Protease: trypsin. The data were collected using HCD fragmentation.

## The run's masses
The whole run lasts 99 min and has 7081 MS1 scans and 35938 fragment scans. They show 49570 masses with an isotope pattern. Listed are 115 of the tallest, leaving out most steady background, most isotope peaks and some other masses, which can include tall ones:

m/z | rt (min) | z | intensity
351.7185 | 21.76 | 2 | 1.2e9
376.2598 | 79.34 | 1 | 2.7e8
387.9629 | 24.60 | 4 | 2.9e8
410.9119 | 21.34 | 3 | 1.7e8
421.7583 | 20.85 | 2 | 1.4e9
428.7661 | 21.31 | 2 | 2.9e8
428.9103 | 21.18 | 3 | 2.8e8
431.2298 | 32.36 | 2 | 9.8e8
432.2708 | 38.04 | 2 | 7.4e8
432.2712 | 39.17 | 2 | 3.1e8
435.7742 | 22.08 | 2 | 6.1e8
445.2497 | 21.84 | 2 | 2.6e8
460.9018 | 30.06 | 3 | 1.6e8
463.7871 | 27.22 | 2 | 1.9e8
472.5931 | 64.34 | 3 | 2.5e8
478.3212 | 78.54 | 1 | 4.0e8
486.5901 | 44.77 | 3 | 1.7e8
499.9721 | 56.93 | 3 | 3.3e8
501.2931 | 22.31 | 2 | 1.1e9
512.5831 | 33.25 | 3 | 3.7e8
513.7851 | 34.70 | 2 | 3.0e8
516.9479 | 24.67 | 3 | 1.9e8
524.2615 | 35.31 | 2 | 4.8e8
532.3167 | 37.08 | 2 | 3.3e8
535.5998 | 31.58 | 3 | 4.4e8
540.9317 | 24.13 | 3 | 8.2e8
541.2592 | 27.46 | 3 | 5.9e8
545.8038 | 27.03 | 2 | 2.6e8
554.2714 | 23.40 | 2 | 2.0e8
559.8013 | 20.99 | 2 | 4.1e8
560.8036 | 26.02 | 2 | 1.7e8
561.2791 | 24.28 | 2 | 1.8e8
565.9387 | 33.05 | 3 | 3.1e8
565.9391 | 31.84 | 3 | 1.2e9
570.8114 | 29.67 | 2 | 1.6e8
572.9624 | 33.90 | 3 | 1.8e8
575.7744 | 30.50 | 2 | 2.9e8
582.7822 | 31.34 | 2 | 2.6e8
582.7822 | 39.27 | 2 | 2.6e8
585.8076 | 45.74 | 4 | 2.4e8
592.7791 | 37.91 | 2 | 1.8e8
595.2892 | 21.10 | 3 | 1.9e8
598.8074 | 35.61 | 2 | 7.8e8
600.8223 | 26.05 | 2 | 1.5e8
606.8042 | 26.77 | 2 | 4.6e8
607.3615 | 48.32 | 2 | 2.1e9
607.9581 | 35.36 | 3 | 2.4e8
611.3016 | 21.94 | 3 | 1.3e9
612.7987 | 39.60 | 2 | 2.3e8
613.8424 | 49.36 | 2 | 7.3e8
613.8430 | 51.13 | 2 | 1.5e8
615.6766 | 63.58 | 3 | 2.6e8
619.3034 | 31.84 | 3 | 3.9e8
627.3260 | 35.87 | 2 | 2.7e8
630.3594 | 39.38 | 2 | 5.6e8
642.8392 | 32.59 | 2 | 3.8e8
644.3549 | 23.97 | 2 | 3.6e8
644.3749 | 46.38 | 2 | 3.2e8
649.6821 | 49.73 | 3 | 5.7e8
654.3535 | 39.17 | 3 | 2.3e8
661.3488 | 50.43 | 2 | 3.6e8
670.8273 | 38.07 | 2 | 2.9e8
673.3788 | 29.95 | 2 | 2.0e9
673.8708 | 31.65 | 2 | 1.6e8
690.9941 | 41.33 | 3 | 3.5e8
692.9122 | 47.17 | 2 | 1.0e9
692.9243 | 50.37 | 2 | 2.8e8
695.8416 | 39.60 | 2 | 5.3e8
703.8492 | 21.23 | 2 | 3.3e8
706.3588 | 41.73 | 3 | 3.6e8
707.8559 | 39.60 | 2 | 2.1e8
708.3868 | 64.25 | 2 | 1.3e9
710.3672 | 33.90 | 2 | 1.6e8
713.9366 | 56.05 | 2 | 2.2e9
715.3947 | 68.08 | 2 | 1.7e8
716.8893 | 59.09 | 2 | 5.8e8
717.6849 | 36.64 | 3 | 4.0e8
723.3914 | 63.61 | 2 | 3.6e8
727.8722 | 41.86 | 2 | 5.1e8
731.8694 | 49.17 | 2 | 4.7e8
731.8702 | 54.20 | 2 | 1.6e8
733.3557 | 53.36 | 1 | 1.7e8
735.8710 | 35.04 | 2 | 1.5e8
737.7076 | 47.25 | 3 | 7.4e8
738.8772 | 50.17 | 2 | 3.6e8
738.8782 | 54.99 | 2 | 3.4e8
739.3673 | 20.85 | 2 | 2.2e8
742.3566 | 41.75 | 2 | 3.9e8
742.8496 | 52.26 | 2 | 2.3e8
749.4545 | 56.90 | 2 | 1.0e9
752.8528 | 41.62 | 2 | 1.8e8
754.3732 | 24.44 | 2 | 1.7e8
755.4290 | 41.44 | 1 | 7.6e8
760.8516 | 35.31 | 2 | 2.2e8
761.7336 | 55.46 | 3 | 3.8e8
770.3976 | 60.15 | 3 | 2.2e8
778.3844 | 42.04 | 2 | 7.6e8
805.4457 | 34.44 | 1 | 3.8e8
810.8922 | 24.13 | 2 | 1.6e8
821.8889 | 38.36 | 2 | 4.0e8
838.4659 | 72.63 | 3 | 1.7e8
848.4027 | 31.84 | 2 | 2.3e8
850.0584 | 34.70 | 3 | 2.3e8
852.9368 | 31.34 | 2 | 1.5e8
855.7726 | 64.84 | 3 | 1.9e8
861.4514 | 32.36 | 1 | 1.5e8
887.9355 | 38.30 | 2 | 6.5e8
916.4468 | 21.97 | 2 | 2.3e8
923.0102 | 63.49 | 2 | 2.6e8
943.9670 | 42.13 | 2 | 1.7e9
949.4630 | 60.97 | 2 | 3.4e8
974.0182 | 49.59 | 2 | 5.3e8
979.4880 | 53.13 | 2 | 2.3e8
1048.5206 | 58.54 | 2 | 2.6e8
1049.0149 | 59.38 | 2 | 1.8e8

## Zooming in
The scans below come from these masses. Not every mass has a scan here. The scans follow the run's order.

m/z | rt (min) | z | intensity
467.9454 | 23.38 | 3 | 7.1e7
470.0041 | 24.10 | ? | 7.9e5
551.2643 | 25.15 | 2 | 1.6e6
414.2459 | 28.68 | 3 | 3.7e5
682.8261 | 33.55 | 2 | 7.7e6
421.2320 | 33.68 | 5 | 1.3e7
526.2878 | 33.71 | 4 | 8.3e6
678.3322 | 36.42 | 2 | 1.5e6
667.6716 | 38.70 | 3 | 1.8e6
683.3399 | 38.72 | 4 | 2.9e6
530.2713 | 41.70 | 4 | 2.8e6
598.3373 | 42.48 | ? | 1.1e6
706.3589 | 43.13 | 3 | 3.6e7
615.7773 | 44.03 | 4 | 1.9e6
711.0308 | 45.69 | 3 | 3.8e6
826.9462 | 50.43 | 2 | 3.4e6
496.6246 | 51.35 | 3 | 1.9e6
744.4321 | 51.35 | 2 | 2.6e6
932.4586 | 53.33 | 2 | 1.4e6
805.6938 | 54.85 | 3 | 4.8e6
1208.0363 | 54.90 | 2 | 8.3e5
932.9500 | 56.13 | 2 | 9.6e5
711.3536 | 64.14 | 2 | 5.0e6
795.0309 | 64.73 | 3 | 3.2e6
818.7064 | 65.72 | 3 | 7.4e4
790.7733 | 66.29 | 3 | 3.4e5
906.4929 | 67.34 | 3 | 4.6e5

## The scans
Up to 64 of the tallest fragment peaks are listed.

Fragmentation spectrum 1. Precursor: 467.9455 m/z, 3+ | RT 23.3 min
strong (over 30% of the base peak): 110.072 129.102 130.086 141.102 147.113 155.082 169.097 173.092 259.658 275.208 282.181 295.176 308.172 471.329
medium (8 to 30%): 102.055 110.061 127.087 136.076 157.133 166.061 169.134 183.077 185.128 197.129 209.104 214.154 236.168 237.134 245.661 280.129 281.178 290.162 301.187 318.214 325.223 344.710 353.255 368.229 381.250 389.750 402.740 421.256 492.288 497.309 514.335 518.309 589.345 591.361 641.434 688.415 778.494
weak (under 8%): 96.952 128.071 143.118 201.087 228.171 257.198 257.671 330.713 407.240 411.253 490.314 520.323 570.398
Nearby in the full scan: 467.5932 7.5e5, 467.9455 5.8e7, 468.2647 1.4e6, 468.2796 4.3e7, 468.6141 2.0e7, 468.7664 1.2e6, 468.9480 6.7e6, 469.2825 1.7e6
Peak labels: none made
Best match: no reliable match

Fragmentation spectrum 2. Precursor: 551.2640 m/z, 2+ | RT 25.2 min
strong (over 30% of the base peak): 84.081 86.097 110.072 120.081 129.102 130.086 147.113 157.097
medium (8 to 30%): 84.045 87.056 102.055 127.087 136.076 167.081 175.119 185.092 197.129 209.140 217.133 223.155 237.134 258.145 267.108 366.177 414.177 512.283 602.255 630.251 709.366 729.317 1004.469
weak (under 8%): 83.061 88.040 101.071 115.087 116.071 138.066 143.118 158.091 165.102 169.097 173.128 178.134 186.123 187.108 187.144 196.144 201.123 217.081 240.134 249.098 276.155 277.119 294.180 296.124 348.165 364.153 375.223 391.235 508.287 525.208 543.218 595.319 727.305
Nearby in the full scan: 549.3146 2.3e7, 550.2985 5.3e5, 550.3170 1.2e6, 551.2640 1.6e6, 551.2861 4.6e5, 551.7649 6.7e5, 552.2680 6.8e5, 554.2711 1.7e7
Peak labels: 147.113 = y1 +K, 276.155 = y2 +E, 375.223 = y3 +V, 512.283 = y4 +H, 1004.469 = y8, 185.092 = b2 +PS, 727.305 = b6, 364.153 = b6^2, 129.102 = y1-H2O, 130.086 = y1-NH3, 258.145 = y2-H2O, 167.081 = b2-H2O, 296.124 = b3-H2O, 157.097 = a2, 348.165 = internal-EHV-H2O, 366.177 = internal-EHV, 414.177 = internal-FEH, 543.218 = internal-EFEH, 84.045 = immonium E-H2O, 84.081 = immonium K-NH3, 102.055 = immonium E, 110.072 = immonium H, 120.081 = immonium F
Best match: PSEFEHVEK (near certain, 99%)

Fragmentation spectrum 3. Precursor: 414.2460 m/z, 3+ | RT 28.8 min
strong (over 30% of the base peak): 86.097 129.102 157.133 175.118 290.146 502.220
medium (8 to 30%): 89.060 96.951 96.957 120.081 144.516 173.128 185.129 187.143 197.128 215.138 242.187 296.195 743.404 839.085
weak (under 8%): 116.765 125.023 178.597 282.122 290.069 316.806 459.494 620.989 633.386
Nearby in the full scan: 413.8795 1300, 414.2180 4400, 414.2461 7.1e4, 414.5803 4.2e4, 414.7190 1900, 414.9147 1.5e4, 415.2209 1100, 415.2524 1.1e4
Peak labels: none made
Best match: unassigned

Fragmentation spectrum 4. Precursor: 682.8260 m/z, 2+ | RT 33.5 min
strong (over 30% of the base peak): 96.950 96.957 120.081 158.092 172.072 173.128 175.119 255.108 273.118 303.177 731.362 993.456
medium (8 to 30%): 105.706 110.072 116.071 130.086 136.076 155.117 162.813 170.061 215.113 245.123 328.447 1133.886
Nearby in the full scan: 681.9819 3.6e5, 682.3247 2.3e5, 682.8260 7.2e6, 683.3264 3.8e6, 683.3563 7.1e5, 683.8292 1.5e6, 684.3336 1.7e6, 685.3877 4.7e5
Peak labels: 175.119 = y1 +R, 303.177 = y3 +AG, 731.362 = y7, 993.456 = y9 +FD, 172.072 = b2 +GN, 273.118 = b3 +T, 158.092 = y1-NH3, 215.113 = y2-NH3, 255.108 = b3-H2O, 245.123 = a3, 120.081 = immonium F
Best match: GNTVFDGELEAGR (near certain, 99%)

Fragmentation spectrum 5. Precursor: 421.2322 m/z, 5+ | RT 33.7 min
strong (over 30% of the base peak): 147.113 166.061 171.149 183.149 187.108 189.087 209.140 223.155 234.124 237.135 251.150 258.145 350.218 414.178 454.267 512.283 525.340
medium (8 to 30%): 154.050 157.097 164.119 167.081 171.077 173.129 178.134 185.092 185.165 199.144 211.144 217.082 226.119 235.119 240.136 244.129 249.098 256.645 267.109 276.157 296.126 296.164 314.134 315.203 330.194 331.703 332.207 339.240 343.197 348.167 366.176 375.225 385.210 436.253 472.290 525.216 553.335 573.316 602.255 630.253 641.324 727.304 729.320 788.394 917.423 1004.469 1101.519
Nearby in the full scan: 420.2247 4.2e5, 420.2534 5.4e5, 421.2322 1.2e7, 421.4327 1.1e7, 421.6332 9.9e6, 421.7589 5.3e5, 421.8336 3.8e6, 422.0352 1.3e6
Relative to scan 2, the neutral mass is about 1000.61 Da heavier. Shared peaks include that scan's y1, y2, y3, y4 and y8.
Peak labels: 147.113 = y1 +K, 276.157 = y2 +E, 375.225 = y3 +V, 512.283 = y4 +H, 256.645 = y4^2, 641.324 = y5 +E, 788.394 = y6 +F, 1004.469 = y8 +SE, 1101.519 = y9 +P, 199.144 = b2 +VV, 258.145 = y2-H2O, 171.149 = a2, 296.126 = internal-PSE-H2O, 314.134 = internal-PSE, 339.240 = internal-PIK, 343.197 = internal-KDV, 348.167 = internal-EHV-H2O, 350.218 = internal-VLH, 366.176 = internal-EHV, 414.178 = internal-FEH, 454.267 = internal-PIKD, 553.335 = internal-PIKDV, 727.304 = internal-PSEFEH
Best match: VVLHPIKDVPSEFEHVEK (near certain, 99%)

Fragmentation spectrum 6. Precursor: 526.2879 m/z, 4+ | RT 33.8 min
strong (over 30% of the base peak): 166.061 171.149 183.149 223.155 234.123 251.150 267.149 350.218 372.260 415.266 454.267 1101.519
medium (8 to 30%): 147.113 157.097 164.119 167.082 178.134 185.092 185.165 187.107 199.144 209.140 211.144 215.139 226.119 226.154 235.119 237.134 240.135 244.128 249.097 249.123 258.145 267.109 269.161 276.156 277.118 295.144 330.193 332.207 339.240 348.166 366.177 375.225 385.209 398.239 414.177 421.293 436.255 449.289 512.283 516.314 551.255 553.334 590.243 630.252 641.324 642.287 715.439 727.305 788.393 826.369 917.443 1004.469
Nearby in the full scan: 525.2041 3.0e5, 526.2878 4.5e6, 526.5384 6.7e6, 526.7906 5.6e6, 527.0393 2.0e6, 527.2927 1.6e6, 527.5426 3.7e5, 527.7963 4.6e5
The same neutral mass as scan 5, at another charge and at about the same time. The peaks in common include scan 5's y1, y2, y3, y4, y5, y6, y8 and y9.
Peak labels: 147.113 = y1 +K, 276.156 = y2 +E, 375.225 = y3 +V, 512.283 = y4 +H, 641.324 = y5 +E, 788.393 = y6 +F, 917.443 = y7 +E, 1004.469 = y8 +S, 1101.519 = y9 +P, 199.144 = b2 +VV, 449.289 = b4 +LH, 258.145 = y2-H2O, 171.149 = a2, 421.293 = a4, 339.240 = internal-PIK, 348.166 = internal-EHV-H2O, 350.218 = internal-VLH, 366.177 = internal-EHV, 414.177 = internal-FEH, 454.267 = internal-PIKD, 553.334 = internal-PIKDV, 590.243 = internal-PSEFE, 727.305 = internal-PSEFEH
Best match: VVLHPIKDVPSEFEHVEK (near certain, 99%)

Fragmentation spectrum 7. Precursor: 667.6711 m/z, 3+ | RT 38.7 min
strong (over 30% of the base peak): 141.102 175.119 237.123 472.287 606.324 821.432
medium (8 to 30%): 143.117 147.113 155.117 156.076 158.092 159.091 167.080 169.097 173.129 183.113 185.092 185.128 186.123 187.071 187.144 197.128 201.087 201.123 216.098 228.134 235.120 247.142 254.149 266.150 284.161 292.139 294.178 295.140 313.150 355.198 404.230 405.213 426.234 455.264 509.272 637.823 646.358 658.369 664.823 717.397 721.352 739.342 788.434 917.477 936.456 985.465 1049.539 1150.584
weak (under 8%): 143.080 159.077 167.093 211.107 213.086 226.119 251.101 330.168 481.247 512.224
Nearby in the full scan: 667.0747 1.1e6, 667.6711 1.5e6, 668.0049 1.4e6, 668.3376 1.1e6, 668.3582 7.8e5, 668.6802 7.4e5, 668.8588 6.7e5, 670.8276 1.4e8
Peak labels: 147.113 = y1 +K, 294.178 = y2 +F, 509.272 = y4 +SQ, 606.324 = y5 +P, 721.352 = y6 +D, 985.465 = y8 +TY, 646.358 = b6, 717.397 = b7 +A, 788.434 = b8 +A, 917.477 = b9 +E, 404.230 = y3-H2O, 405.213 = y3-NH3
Best match: KYAPSVAAEVTYDPSQFK (near certain, 99%)

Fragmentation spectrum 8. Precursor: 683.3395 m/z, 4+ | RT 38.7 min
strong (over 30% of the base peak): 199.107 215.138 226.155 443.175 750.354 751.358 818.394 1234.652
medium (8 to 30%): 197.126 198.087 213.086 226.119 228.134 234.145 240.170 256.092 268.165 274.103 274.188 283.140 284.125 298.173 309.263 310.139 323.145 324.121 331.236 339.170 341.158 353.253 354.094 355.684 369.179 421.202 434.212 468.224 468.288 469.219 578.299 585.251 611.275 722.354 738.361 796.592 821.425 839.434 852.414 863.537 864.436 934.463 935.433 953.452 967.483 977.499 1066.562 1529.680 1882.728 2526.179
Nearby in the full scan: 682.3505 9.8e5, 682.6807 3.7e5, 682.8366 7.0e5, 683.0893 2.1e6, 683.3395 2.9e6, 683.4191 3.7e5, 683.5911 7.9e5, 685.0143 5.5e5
Peak labels: 331.236 = y3 +AIK, 468.288 = y4 +H, 839.434 = y8, 967.483 = y9 +Q, 1066.562 = y10 +V, 1234.652 = y12 +PA, 738.361 = b7, 953.452 = b9 +QS, 821.425 = y8-H2O, 935.433 = b9-H2O, 468.224 = b9-H2O^2
Best match: DGPKPGWQSVPTEDPAVQDAANHAIK as its M+2 isotope (very likely, 90%)

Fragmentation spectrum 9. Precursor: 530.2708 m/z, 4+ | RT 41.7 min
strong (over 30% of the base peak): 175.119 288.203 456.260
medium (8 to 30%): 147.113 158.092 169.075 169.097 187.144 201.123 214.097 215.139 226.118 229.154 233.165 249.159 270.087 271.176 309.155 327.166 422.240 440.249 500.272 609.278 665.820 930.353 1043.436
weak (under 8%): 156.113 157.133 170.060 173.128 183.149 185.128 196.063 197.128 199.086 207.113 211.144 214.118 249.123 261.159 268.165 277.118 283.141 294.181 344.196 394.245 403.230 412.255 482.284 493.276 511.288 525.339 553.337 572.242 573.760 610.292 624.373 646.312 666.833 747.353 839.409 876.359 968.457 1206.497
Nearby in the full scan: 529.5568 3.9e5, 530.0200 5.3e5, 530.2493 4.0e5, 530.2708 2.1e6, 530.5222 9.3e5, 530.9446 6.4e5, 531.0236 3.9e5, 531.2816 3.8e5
Peak labels: 175.119 = y1 +R, 288.203 = y2 +L, 403.230 = y3 +D, 646.312 = y5 +NE, 876.359 = y7 +DD, 573.760 = y9^2 +NR, 609.278 = y10^2 +A, 665.820 = y11^2 +L, 747.353 = y12^2 +Y, 839.409 = y14^2 +IA, 211.144 = b2 +LP, 440.249 = b5 +AGT, 553.337 = b6 +I, 624.373 = b7 +A, 158.092 = y1-NH3, 271.176 = y2-NH3, 422.240 = b5-H2O, 183.149 = a2, 412.255 = a5, 525.339 = a6, 157.133 = internal-IA-CO, 169.097 = internal-PA, 185.128 = internal-IA, 187.144 = internal-TI-CO, 197.128 = internal-TI-H2O, 215.139 = internal-TI, 226.118 = internal-PAG, 327.166 = internal-PAGT, 511.288 = internal-PAGTIA
Best match: LPAGTIAYLANRDDNEDLR as its M+1 isotope (near certain, 99%)

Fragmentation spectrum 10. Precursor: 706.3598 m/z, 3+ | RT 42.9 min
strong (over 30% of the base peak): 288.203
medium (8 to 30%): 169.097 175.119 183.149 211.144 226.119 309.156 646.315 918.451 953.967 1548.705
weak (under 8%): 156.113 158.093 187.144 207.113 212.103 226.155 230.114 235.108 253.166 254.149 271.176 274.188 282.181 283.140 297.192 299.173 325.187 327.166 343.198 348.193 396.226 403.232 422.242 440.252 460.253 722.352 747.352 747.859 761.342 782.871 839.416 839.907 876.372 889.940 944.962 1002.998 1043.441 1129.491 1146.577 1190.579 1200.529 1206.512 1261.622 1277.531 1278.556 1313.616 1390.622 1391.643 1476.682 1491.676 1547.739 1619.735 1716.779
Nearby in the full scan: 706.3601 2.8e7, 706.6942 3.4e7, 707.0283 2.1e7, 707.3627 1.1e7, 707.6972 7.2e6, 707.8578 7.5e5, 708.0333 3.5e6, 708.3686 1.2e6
Peak labels: 175.119 = y1 +R, 288.203 = y2 +L, 403.232 = y3 +D, 646.315 = y5 +NE, 761.342 = y6 +D, 876.372 = y7 +D, 747.352 = y12^2, 782.871 = y13^2 +A, 839.416 = y14^2 +I, 889.940 = y15^2 +T, 918.451 = y16^2 +G, 953.967 = y17^2 +A, 211.144 = b2 +LP, 282.181 = b3 +A, 440.252 = b5 +GT, 158.093 = y1-NH3, 271.176 = y2-NH3, 1129.491 = y9-NH3, 1200.529 = y10-NH3, 1313.616 = y11-NH3, 1476.682 = y12-NH3, 944.962 = y17-H2O^2, 422.242 = b5-H2O, 183.149 = a2, 169.097 = internal-PA, 207.113 = internal-AY-CO, 212.103 = internal-AGT-H2O, 226.119 = internal-PAG, 230.114 = internal-AGT, 235.108 = internal-AY, 299.173 = internal-LAN, 327.166 = internal-PAGT, 343.198 = internal-AGTI, 348.193 = internal-IAY, 747.859 = y12^2 isotope
Best match: LPAGTIAYLANRDDNEDLR (near certain, 99%)

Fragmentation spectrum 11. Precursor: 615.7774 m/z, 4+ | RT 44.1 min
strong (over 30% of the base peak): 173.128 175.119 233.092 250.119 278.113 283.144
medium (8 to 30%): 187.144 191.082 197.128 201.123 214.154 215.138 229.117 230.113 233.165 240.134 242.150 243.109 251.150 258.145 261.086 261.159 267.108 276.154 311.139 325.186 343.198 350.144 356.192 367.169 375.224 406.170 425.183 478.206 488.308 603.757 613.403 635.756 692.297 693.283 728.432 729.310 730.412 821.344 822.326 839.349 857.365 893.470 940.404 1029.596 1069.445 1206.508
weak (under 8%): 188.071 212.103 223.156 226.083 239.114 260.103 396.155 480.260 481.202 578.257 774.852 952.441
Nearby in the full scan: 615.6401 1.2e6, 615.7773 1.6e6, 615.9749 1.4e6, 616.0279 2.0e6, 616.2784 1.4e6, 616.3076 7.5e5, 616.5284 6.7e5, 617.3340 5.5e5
Peak labels: 175.119 = y1 +R, 478.206 = y3 +C[+71.0371]E, 729.310 = y5 +NH, 857.365 = y6 +Q, 635.756 = y9^2 +HEM[+15.9949], 692.297 = y10^2 +L, 311.139 = b2 +FY, 425.183 = b3 +N, 839.349 = y6-H2O, 940.404 = y7-CH4SO, 1069.445 = y8-CH4SO, 1206.508 = y9-CH4SO, 603.757 = y9-CH4SO^2, 283.144 = a2, 325.186 = internal-LTQ-H2O, 343.198 = internal-LTQ
Best match: FYNYFLTQLHEM[+15.9949]QNHC[+71.0371]ER (long shot, 35%)

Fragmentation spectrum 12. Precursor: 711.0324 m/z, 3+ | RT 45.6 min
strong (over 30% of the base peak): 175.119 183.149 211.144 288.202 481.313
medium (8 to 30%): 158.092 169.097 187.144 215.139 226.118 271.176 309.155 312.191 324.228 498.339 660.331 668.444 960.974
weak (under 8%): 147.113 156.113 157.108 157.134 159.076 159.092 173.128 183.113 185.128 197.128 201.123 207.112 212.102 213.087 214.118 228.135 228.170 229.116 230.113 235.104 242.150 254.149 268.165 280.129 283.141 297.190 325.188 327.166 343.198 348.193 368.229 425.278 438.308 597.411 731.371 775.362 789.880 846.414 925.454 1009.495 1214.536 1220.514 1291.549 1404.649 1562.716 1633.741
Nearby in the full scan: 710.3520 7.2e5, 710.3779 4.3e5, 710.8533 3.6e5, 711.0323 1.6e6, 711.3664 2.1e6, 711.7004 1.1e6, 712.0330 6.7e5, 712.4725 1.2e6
Compared with scan 10, this peptide measures about 14.02 Da heavier. The peaks in common include that scan's b2, y1 and y2. Shifted by that mass, divided by the ion's charge: that scan's y5 to 660.331, y6 to 775.362, y13^2 to 789.880, y14^2 to 846.414, y16^2 to 925.454.
Peak labels: 175.119 = y1 +R, 288.202 = y2 +L, 660.331 = y5 +NE[+14.0157]D, 775.362 = y6 +D, 789.880 = y13^2, 846.414 = y14^2 +I, 925.454 = y16^2 +GT, 960.974 = y17^2 +A, 1009.495 = y18^2 +P, 211.144 = b2 +LP, 157.108 = y1-H2O, 158.092 = y1-NH3, 271.176 = y2-NH3, 1214.536 = y10-NH3, 183.149 = a2, 157.134 = internal-IA-CO, 159.076 = internal-GT, 169.097 = internal-PA, 185.128 = internal-IA, 187.144 = internal-TI-CO, 197.128 = internal-TI-H2O, 201.123 = internal-DL-CO, 212.102 = internal-AGT-H2O, 215.139 = internal-TI, 226.118 = internal-PAG, 229.116 = internal-DL, 230.113 = internal-AGT, 327.166 = internal-PAGT, 343.198 = internal-AGTI, 348.193 = internal-IAY
Best match: LPAGTIAYLANRDDNE[+14.0157]DLR (likely, 65%); or LPAGTIAYLANRDDNED[+14.0157]LR (long shot, 20%)
Same sequence; the site is what is uncertain.

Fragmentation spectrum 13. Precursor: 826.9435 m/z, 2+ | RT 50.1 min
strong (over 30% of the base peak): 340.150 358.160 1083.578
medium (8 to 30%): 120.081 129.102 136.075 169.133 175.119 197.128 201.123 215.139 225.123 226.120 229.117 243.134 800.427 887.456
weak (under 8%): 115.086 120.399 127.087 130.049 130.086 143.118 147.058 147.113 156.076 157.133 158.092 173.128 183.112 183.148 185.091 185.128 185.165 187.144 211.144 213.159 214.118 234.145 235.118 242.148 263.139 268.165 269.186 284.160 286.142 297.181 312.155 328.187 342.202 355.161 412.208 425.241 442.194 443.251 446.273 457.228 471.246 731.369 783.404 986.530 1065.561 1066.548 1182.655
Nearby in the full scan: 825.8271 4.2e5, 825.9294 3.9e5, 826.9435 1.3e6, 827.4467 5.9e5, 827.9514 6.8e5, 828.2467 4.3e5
Peak labels: 175.119 = y1 +R, 446.273 = y4 +SLA, 800.427 = y7 +PQE, 887.456 = y8 +S, 986.530 = y9 +V, 1083.578 = y10 +P, 1182.655 = y11 +V, 243.134 = b2 +EL, 358.160 = b3 +D, 471.246 = b4 +L, 158.092 = y1-NH3, 783.404 = y7-NH3, 1065.561 = y10-H2O, 1066.548 = y10-NH3, 225.123 = b2-H2O, 340.150 = b3-H2O, 215.139 = a2, 443.251 = a4, 157.133 = internal-LA-CO, 169.133 = internal-VP-CO, 173.128 = internal-SL-CO, 183.112 = internal-SL-H2O, 185.091 = internal-SP, 185.128 = internal-LA, 185.165 = internal-LV-CO, 197.128 = internal-VP, 201.123 = internal-SL, 213.159 = internal-LV, 226.120 = internal-PQ, 229.117 = internal-LD, 284.160 = internal-PVS, 328.187 = internal-DLV, 342.202 = internal-LDL, 355.161 = internal-PQE, 425.241 = internal-DLVP, 442.194 = internal-SPQE
Best match: ELDLVPVSPQESLAR (near certain, 99%)

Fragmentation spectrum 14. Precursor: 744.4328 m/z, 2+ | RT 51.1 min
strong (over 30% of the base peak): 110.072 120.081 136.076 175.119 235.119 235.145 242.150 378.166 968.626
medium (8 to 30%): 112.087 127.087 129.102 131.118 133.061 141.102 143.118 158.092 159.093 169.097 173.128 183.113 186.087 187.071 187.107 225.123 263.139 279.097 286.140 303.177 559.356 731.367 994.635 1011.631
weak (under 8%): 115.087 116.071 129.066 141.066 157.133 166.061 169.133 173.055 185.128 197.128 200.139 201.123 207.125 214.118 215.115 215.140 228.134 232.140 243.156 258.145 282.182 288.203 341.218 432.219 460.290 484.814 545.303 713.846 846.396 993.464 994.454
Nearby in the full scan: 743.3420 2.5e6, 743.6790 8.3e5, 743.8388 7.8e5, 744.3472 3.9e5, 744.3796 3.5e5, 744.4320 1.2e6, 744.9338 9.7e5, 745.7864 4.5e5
Peak labels: 175.119 = y1 +R, 288.203 = y2 +L, 460.290 = y4 +TA, 559.356 = y5 +V, 1011.631 = y9, 263.139 = b2 +VY, 378.166 = b3 +D, 158.092 = y1-NH3, 235.145 = a2, 282.182 = internal-PAI, 112.087 = immonium R-NH3, 136.076 = immonium Y
Best match: VYDVPAIK[+43.0058]VTALR (likely, 65%)

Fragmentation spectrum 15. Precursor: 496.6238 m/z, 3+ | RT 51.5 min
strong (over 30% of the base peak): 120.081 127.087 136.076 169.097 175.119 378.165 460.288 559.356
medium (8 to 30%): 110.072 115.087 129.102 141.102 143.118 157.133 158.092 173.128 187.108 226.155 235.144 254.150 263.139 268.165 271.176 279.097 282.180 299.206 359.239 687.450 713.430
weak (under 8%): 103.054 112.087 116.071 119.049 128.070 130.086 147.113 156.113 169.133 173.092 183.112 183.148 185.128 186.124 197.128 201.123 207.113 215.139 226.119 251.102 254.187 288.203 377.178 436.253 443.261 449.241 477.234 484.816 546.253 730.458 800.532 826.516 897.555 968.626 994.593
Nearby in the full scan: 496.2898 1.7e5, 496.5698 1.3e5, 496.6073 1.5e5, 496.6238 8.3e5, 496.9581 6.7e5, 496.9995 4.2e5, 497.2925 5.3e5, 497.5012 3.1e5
Peak labels: none made
Best match: no confident match

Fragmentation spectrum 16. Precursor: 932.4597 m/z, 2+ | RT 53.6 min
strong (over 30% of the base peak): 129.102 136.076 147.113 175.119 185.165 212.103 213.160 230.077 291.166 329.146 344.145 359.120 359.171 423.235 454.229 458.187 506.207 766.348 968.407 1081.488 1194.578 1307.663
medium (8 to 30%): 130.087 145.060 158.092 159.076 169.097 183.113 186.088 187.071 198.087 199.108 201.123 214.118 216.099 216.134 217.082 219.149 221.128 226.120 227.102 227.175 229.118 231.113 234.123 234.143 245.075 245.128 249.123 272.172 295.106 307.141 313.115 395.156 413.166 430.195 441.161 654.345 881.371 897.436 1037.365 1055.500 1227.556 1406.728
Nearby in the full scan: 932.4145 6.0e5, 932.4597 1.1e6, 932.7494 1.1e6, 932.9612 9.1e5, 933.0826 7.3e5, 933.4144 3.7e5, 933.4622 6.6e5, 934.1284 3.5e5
Peak labels: 175.119 = y1 +R, 423.235 = y3 +FT, 766.348 = y7, 881.371 = y8 +D, 968.407 = y9 +S, 1081.488 = y10 +L, 1194.578 = y11 +L, 1307.663 = y12 +L, 1406.728 = y13 +V, 214.118 = b2 +VN, 329.146 = b3 +D, 458.187 = b4 +E, 158.092 = y1-NH3, 441.161 = b4-NH3, 430.195 = a4, 344.145 = internal-DEV, 359.120 = internal-NDE
Best match: VNDEVLLLSDGNGDFTR (near certain, 99%)

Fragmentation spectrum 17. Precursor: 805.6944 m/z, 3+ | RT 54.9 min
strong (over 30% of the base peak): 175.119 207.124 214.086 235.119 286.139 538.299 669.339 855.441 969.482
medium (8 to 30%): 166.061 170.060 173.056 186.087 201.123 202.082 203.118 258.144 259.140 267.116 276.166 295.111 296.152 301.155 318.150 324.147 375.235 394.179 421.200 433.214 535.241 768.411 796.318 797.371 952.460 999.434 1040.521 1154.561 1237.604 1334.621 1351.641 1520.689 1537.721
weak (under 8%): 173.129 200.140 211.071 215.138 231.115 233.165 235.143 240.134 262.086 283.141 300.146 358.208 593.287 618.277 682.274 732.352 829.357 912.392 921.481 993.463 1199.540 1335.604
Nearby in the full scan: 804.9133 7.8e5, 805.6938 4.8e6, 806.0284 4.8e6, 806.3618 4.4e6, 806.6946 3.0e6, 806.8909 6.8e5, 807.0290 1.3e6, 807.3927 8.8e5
Peak labels: 175.119 = y1 +R, 276.166 = y2 +T, 375.235 = y3 +V, 538.299 = y4 +Y, 669.339 = y5 +M, 768.411 = y6 +V, 855.441 = y7 +S, 969.482 = y8 +N, 1040.521 = y9 +A, 1154.561 = y10 +N, 173.056 = b2 +DG, 286.139 = b3 +I, 259.140 = y2-NH3, 358.208 = y3-NH3, 952.460 = y8-NH3, 1237.604 = y11-CH4SO, 1351.641 = y12-CH4SO, 1537.721 = y13-CH4SO, 258.144 = a3, 173.129 = internal-VT-CO, 186.087 = internal-NA, 201.123 = internal-VT, 202.082 = internal-NS, 207.124 = internal-PH-CO, 231.115 = internal-VM, 235.119 = internal-PH, 262.086 = internal-NM[+15.9949], 267.116 = internal-FM[+15.9949]-CO, 295.111 = internal-FM[+15.9949], 296.152 = internal-HW-CO, 318.150 = internal-SVM, 324.147 = internal-HW, 394.179 = internal-VMY, 421.200 = internal-PHW, 535.241 = internal-PHWN, 682.274 = internal-PHWNM[+15.9949], 796.318 = internal-PHWNM[+15.9949]N
Best match: DGIFM[+15.9949]PHWNM[+15.9949]NANSVMYVTR (very likely, 95%)

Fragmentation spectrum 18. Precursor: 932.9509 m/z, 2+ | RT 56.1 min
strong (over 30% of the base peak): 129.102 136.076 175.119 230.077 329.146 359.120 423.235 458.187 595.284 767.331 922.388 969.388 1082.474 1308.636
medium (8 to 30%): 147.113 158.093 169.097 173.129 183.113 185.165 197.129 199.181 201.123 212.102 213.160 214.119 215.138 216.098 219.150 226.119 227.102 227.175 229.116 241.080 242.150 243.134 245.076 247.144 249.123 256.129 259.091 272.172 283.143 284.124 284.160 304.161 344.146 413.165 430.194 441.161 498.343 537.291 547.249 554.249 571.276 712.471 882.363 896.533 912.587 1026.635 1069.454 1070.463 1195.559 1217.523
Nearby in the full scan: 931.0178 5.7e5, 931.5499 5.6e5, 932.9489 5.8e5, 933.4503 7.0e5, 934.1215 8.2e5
Against scan 16, the neutral mass is about 0.98 Da heavier. Shared peaks include that scan's b2, b3, b4, y1 and y3. Moved by the same mass: scan 16's y7 to 767.331, y8 to 882.363, y9 to 969.388, y10 to 1082.474, y11 to 1195.559.
Peak labels: 175.119 = y1 +R, 423.235 = y3 +FT, 595.284 = y5 +GD, 767.331 = y7 +GN[+0.9840], 882.363 = y8 +D, 969.388 = y9 +S, 1082.474 = y10 +L, 1195.559 = y11 +L, 1308.636 = y12 +L, 214.119 = b2 +VN, 329.146 = b3 +D, 458.187 = b4 +E, 158.093 = y1-NH3, 441.161 = b4-NH3, 430.194 = a4, 230.077 = internal-GN[+0.9840]G, 344.146 = internal-DEV, 359.120 = internal-NDE
Best match: VNDEVLLLSDGN[+0.9840]GDFTR (near certain, 98%)

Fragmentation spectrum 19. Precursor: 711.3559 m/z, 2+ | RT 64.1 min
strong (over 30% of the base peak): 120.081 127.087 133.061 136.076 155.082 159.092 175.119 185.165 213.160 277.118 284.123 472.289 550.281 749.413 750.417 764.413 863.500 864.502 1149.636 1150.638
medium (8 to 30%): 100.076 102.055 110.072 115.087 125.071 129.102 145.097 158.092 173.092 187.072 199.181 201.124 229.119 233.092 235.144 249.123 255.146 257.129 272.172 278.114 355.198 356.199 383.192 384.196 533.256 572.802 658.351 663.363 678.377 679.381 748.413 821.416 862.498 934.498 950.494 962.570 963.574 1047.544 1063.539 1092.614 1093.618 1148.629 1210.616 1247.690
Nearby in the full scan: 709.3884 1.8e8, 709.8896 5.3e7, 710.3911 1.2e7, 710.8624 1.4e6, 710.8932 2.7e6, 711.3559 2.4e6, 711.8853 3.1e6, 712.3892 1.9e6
Peak labels: 175.119 = y1 +R, 550.281 = y4 +PMF, 663.363 = y5 +I, 764.413 = y6 +T, 950.494 = y7 +W, 1047.544 = y8 +P, 572.802 = y9^2 +P, 278.114 = b2 +YN, 158.092 = y1-NH3, 533.256 = y4-NH3, 120.081 = immonium F, 136.076 = immonium Y, 159.092 = immonium W
Best match: YNPPWTIPMFR (near certain, 99%)
Looks chimeric with: IVFELYADVTPR (2+), giving 213.160 = b2, 272.172 = y2, 472.289 = y4, 658.351 = y6, 821.416 = y7, 934.498 = y8, 1063.539 = y9, 1210.616 = y10

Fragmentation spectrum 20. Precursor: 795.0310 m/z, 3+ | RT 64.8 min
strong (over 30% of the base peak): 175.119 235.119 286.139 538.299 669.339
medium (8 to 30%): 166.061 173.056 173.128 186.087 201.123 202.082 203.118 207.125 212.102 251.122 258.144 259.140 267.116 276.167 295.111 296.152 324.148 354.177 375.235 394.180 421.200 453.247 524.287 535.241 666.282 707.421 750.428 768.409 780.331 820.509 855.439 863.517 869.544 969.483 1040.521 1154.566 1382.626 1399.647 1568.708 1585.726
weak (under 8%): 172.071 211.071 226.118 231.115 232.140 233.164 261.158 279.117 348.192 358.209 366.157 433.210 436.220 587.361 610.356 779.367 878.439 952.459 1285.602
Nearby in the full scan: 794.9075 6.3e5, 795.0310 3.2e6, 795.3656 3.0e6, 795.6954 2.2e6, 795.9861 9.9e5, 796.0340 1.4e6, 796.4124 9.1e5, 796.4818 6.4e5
Relative to scan 17, the neutral mass is about 31.99 Da lighter. The peaks in common include scan 17's y3, y4, y5, y6, y7, y8, y9 and y10.
Peak labels: 175.119 = y1 +R, 276.167 = y2 +T, 375.235 = y3 +V, 538.299 = y4 +Y, 669.339 = y5 +M, 768.409 = y6 +V, 855.439 = y7 +S, 969.483 = y8 +N, 1040.521 = y9 +A, 1154.566 = y10 +N, 1285.602 = y11 +M, 1399.647 = y12 +N, 1585.726 = y13 +W, 173.056 = b2 +DG, 286.139 = b3 +I, 433.210 = b4 +F, 259.140 = y2-NH3, 358.209 = y3-NH3, 952.459 = y8-NH3, 1382.626 = y12-NH3, 1568.708 = y13-NH3, 258.144 = a3, 173.128 = internal-VT-CO, 186.087 = internal-NA, 201.123 = internal-VT, 202.082 = internal-NS, 207.125 = internal-PH-CO, 231.115 = internal-VM, 233.164 = internal-IF-CO, 235.119 = internal-PH, 251.122 = internal-FM-CO, 261.158 = internal-IF, 267.116 = internal-MY-CO, 279.117 = internal-FM, 295.111 = internal-MY, 296.152 = internal-HW-CO, 324.148 = internal-HW, 366.157 = internal-MPH, 394.180 = internal-VMY, 421.200 = internal-PHW, 535.241 = internal-PHWN, 666.282 = internal-PHWNM
Best match: DGIFMPHWNMNANSVMYVTR (near certain, 99%)

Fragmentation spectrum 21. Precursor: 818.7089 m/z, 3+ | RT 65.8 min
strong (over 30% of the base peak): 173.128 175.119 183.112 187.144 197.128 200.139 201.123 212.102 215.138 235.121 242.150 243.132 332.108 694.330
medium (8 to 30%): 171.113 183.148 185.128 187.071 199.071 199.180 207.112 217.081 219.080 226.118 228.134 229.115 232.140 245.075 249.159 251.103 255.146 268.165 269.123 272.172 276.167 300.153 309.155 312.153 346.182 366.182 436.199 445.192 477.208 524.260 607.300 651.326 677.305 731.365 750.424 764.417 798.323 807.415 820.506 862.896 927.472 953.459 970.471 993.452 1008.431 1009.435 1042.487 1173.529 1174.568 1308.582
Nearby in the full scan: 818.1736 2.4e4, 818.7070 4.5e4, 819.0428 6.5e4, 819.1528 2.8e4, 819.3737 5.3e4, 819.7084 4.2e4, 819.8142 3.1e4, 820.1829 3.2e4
Peak labels: none made
Best match: unassigned

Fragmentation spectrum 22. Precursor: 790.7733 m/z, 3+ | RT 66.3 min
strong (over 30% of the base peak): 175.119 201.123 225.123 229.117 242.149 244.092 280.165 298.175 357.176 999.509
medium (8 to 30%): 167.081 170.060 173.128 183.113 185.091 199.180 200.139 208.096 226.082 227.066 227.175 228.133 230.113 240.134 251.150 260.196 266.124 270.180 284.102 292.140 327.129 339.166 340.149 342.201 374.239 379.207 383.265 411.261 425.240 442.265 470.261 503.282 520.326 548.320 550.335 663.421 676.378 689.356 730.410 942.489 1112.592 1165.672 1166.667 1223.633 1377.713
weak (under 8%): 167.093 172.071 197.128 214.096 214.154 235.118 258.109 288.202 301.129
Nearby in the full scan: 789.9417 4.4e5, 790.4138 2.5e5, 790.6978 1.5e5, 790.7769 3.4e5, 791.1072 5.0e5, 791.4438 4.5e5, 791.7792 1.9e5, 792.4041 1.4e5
Peak labels: 260.196 = y2 +LK, 374.239 = y3 +N, 503.282 = y4 +E, 730.410 = y6 +NL, 942.489 = y8 +PD, 999.509 = y9 +G, 1112.592 = y10 +L, 1377.713 = y12 +HQ, 689.356 = y12^2, 242.149 = b2 +LQ, 357.176 = b3 +D, 470.261 = b4 +I, 1223.633 = y11-NH3, 225.123 = b2-NH3, 339.166 = b3-H2O, 340.149 = b3-NH3, 214.154 = a2, 442.265 = a4, 280.165 = internal-LPS-H2O, 298.175 = internal-LPS, 327.129 = internal-PDN, 342.201 = internal-DIL, 379.207 = internal-IHQ, 411.261 = internal-ILPS, 548.320 = internal-PSIIH, 676.378 = internal-PSIIHQ
Best match: LQDILPSIIHQLGPDNLENLK (near certain, 99%)

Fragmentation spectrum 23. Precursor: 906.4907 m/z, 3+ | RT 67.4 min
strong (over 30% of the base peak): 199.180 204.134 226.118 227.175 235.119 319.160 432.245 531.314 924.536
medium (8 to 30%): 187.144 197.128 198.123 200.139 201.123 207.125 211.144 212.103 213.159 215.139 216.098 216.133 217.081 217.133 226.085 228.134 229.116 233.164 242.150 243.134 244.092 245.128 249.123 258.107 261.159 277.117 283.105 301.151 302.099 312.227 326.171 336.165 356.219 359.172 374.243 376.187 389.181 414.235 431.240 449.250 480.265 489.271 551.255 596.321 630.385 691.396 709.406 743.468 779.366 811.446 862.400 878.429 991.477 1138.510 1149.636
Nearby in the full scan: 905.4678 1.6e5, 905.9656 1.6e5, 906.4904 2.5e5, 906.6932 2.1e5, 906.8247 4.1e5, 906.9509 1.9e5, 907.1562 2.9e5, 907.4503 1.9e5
Peak labels: 204.134 = y2 +GK, 319.160 = y3 +N[+0.9840], 432.245 = y4 +L, 531.314 = y5 +V, 630.385 = y6 +V, 743.468 = y7 +L, 216.133 = b2 +SK, 811.446 = b7, 924.536 = b8 +L, 1149.636 = b10 +PQ, 301.151 = y3-H2O, 414.235 = y4-H2O, 198.123 = b2-H2O, 302.099 = internal-DAD, 312.227 = internal-LVV, 336.165 = internal-PHT, 374.243 = internal-LFL, 376.187 = internal-DFI, 389.181 = internal-PQY, 449.250 = internal-PHTL, 489.271 = internal-DFIL, 596.321 = internal-PHTLF, 709.406 = internal-PHTLFL
Best match: SKPHTLFLPQYTDADFILVVLN[+0.9840]GK (likely, 80%)

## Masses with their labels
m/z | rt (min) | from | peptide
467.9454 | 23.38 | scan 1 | unknown
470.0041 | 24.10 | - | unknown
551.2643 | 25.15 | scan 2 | PSEFEHVEK
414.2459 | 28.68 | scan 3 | unknown
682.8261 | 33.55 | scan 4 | GNTVFDGELEAGR
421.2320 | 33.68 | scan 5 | VVLHPIKDVPSEFEHVEK
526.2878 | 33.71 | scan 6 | VVLHPIKDVPSEFEHVEK
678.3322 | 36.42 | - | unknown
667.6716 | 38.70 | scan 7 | KYAPSVAAEVTYDPSQFK
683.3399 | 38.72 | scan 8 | DGPKPGWQSVPTEDPAVQDAANHAIK as its M+2 isotope
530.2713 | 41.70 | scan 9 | LPAGTIAYLANRDDNEDLR as its M+1 isotope
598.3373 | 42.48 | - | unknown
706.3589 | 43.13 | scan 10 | LPAGTIAYLANRDDNEDLR
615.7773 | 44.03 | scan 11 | FYNYFLTQLHEM[+15.9949]QNHC[+71.0371]ER (only a guess)
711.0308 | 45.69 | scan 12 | LPAGTIAYLANRDDNE[+14.0157]DLR (site uncertain)
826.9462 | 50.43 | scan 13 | ELDLVPVSPQESLAR
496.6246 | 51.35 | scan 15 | unknown
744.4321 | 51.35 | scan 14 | VYDVPAIK[+43.0058]VTALR (uncertain)
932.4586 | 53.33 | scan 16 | VNDEVLLLSDGNGDFTR
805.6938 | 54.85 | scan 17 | DGIFM[+15.9949]PHWNM[+15.9949]NANSVMYVTR
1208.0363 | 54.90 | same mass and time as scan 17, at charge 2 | DGIFM[+15.9949]PHWNM[+15.9949]NANSVMYVTR
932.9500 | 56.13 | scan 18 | VNDEVLLLSDGN[+0.9840]GDFTR
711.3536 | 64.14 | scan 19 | YNPPWTIPMFR
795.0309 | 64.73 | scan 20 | DGIFMPHWNMNANSVMYVTR
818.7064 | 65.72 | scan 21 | unknown
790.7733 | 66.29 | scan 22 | LQDILPSIIHQLGPDNLENLK
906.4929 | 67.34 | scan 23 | SKPHTLFLPQYTDADFILVVLN[+0.9840]GK (uncertain)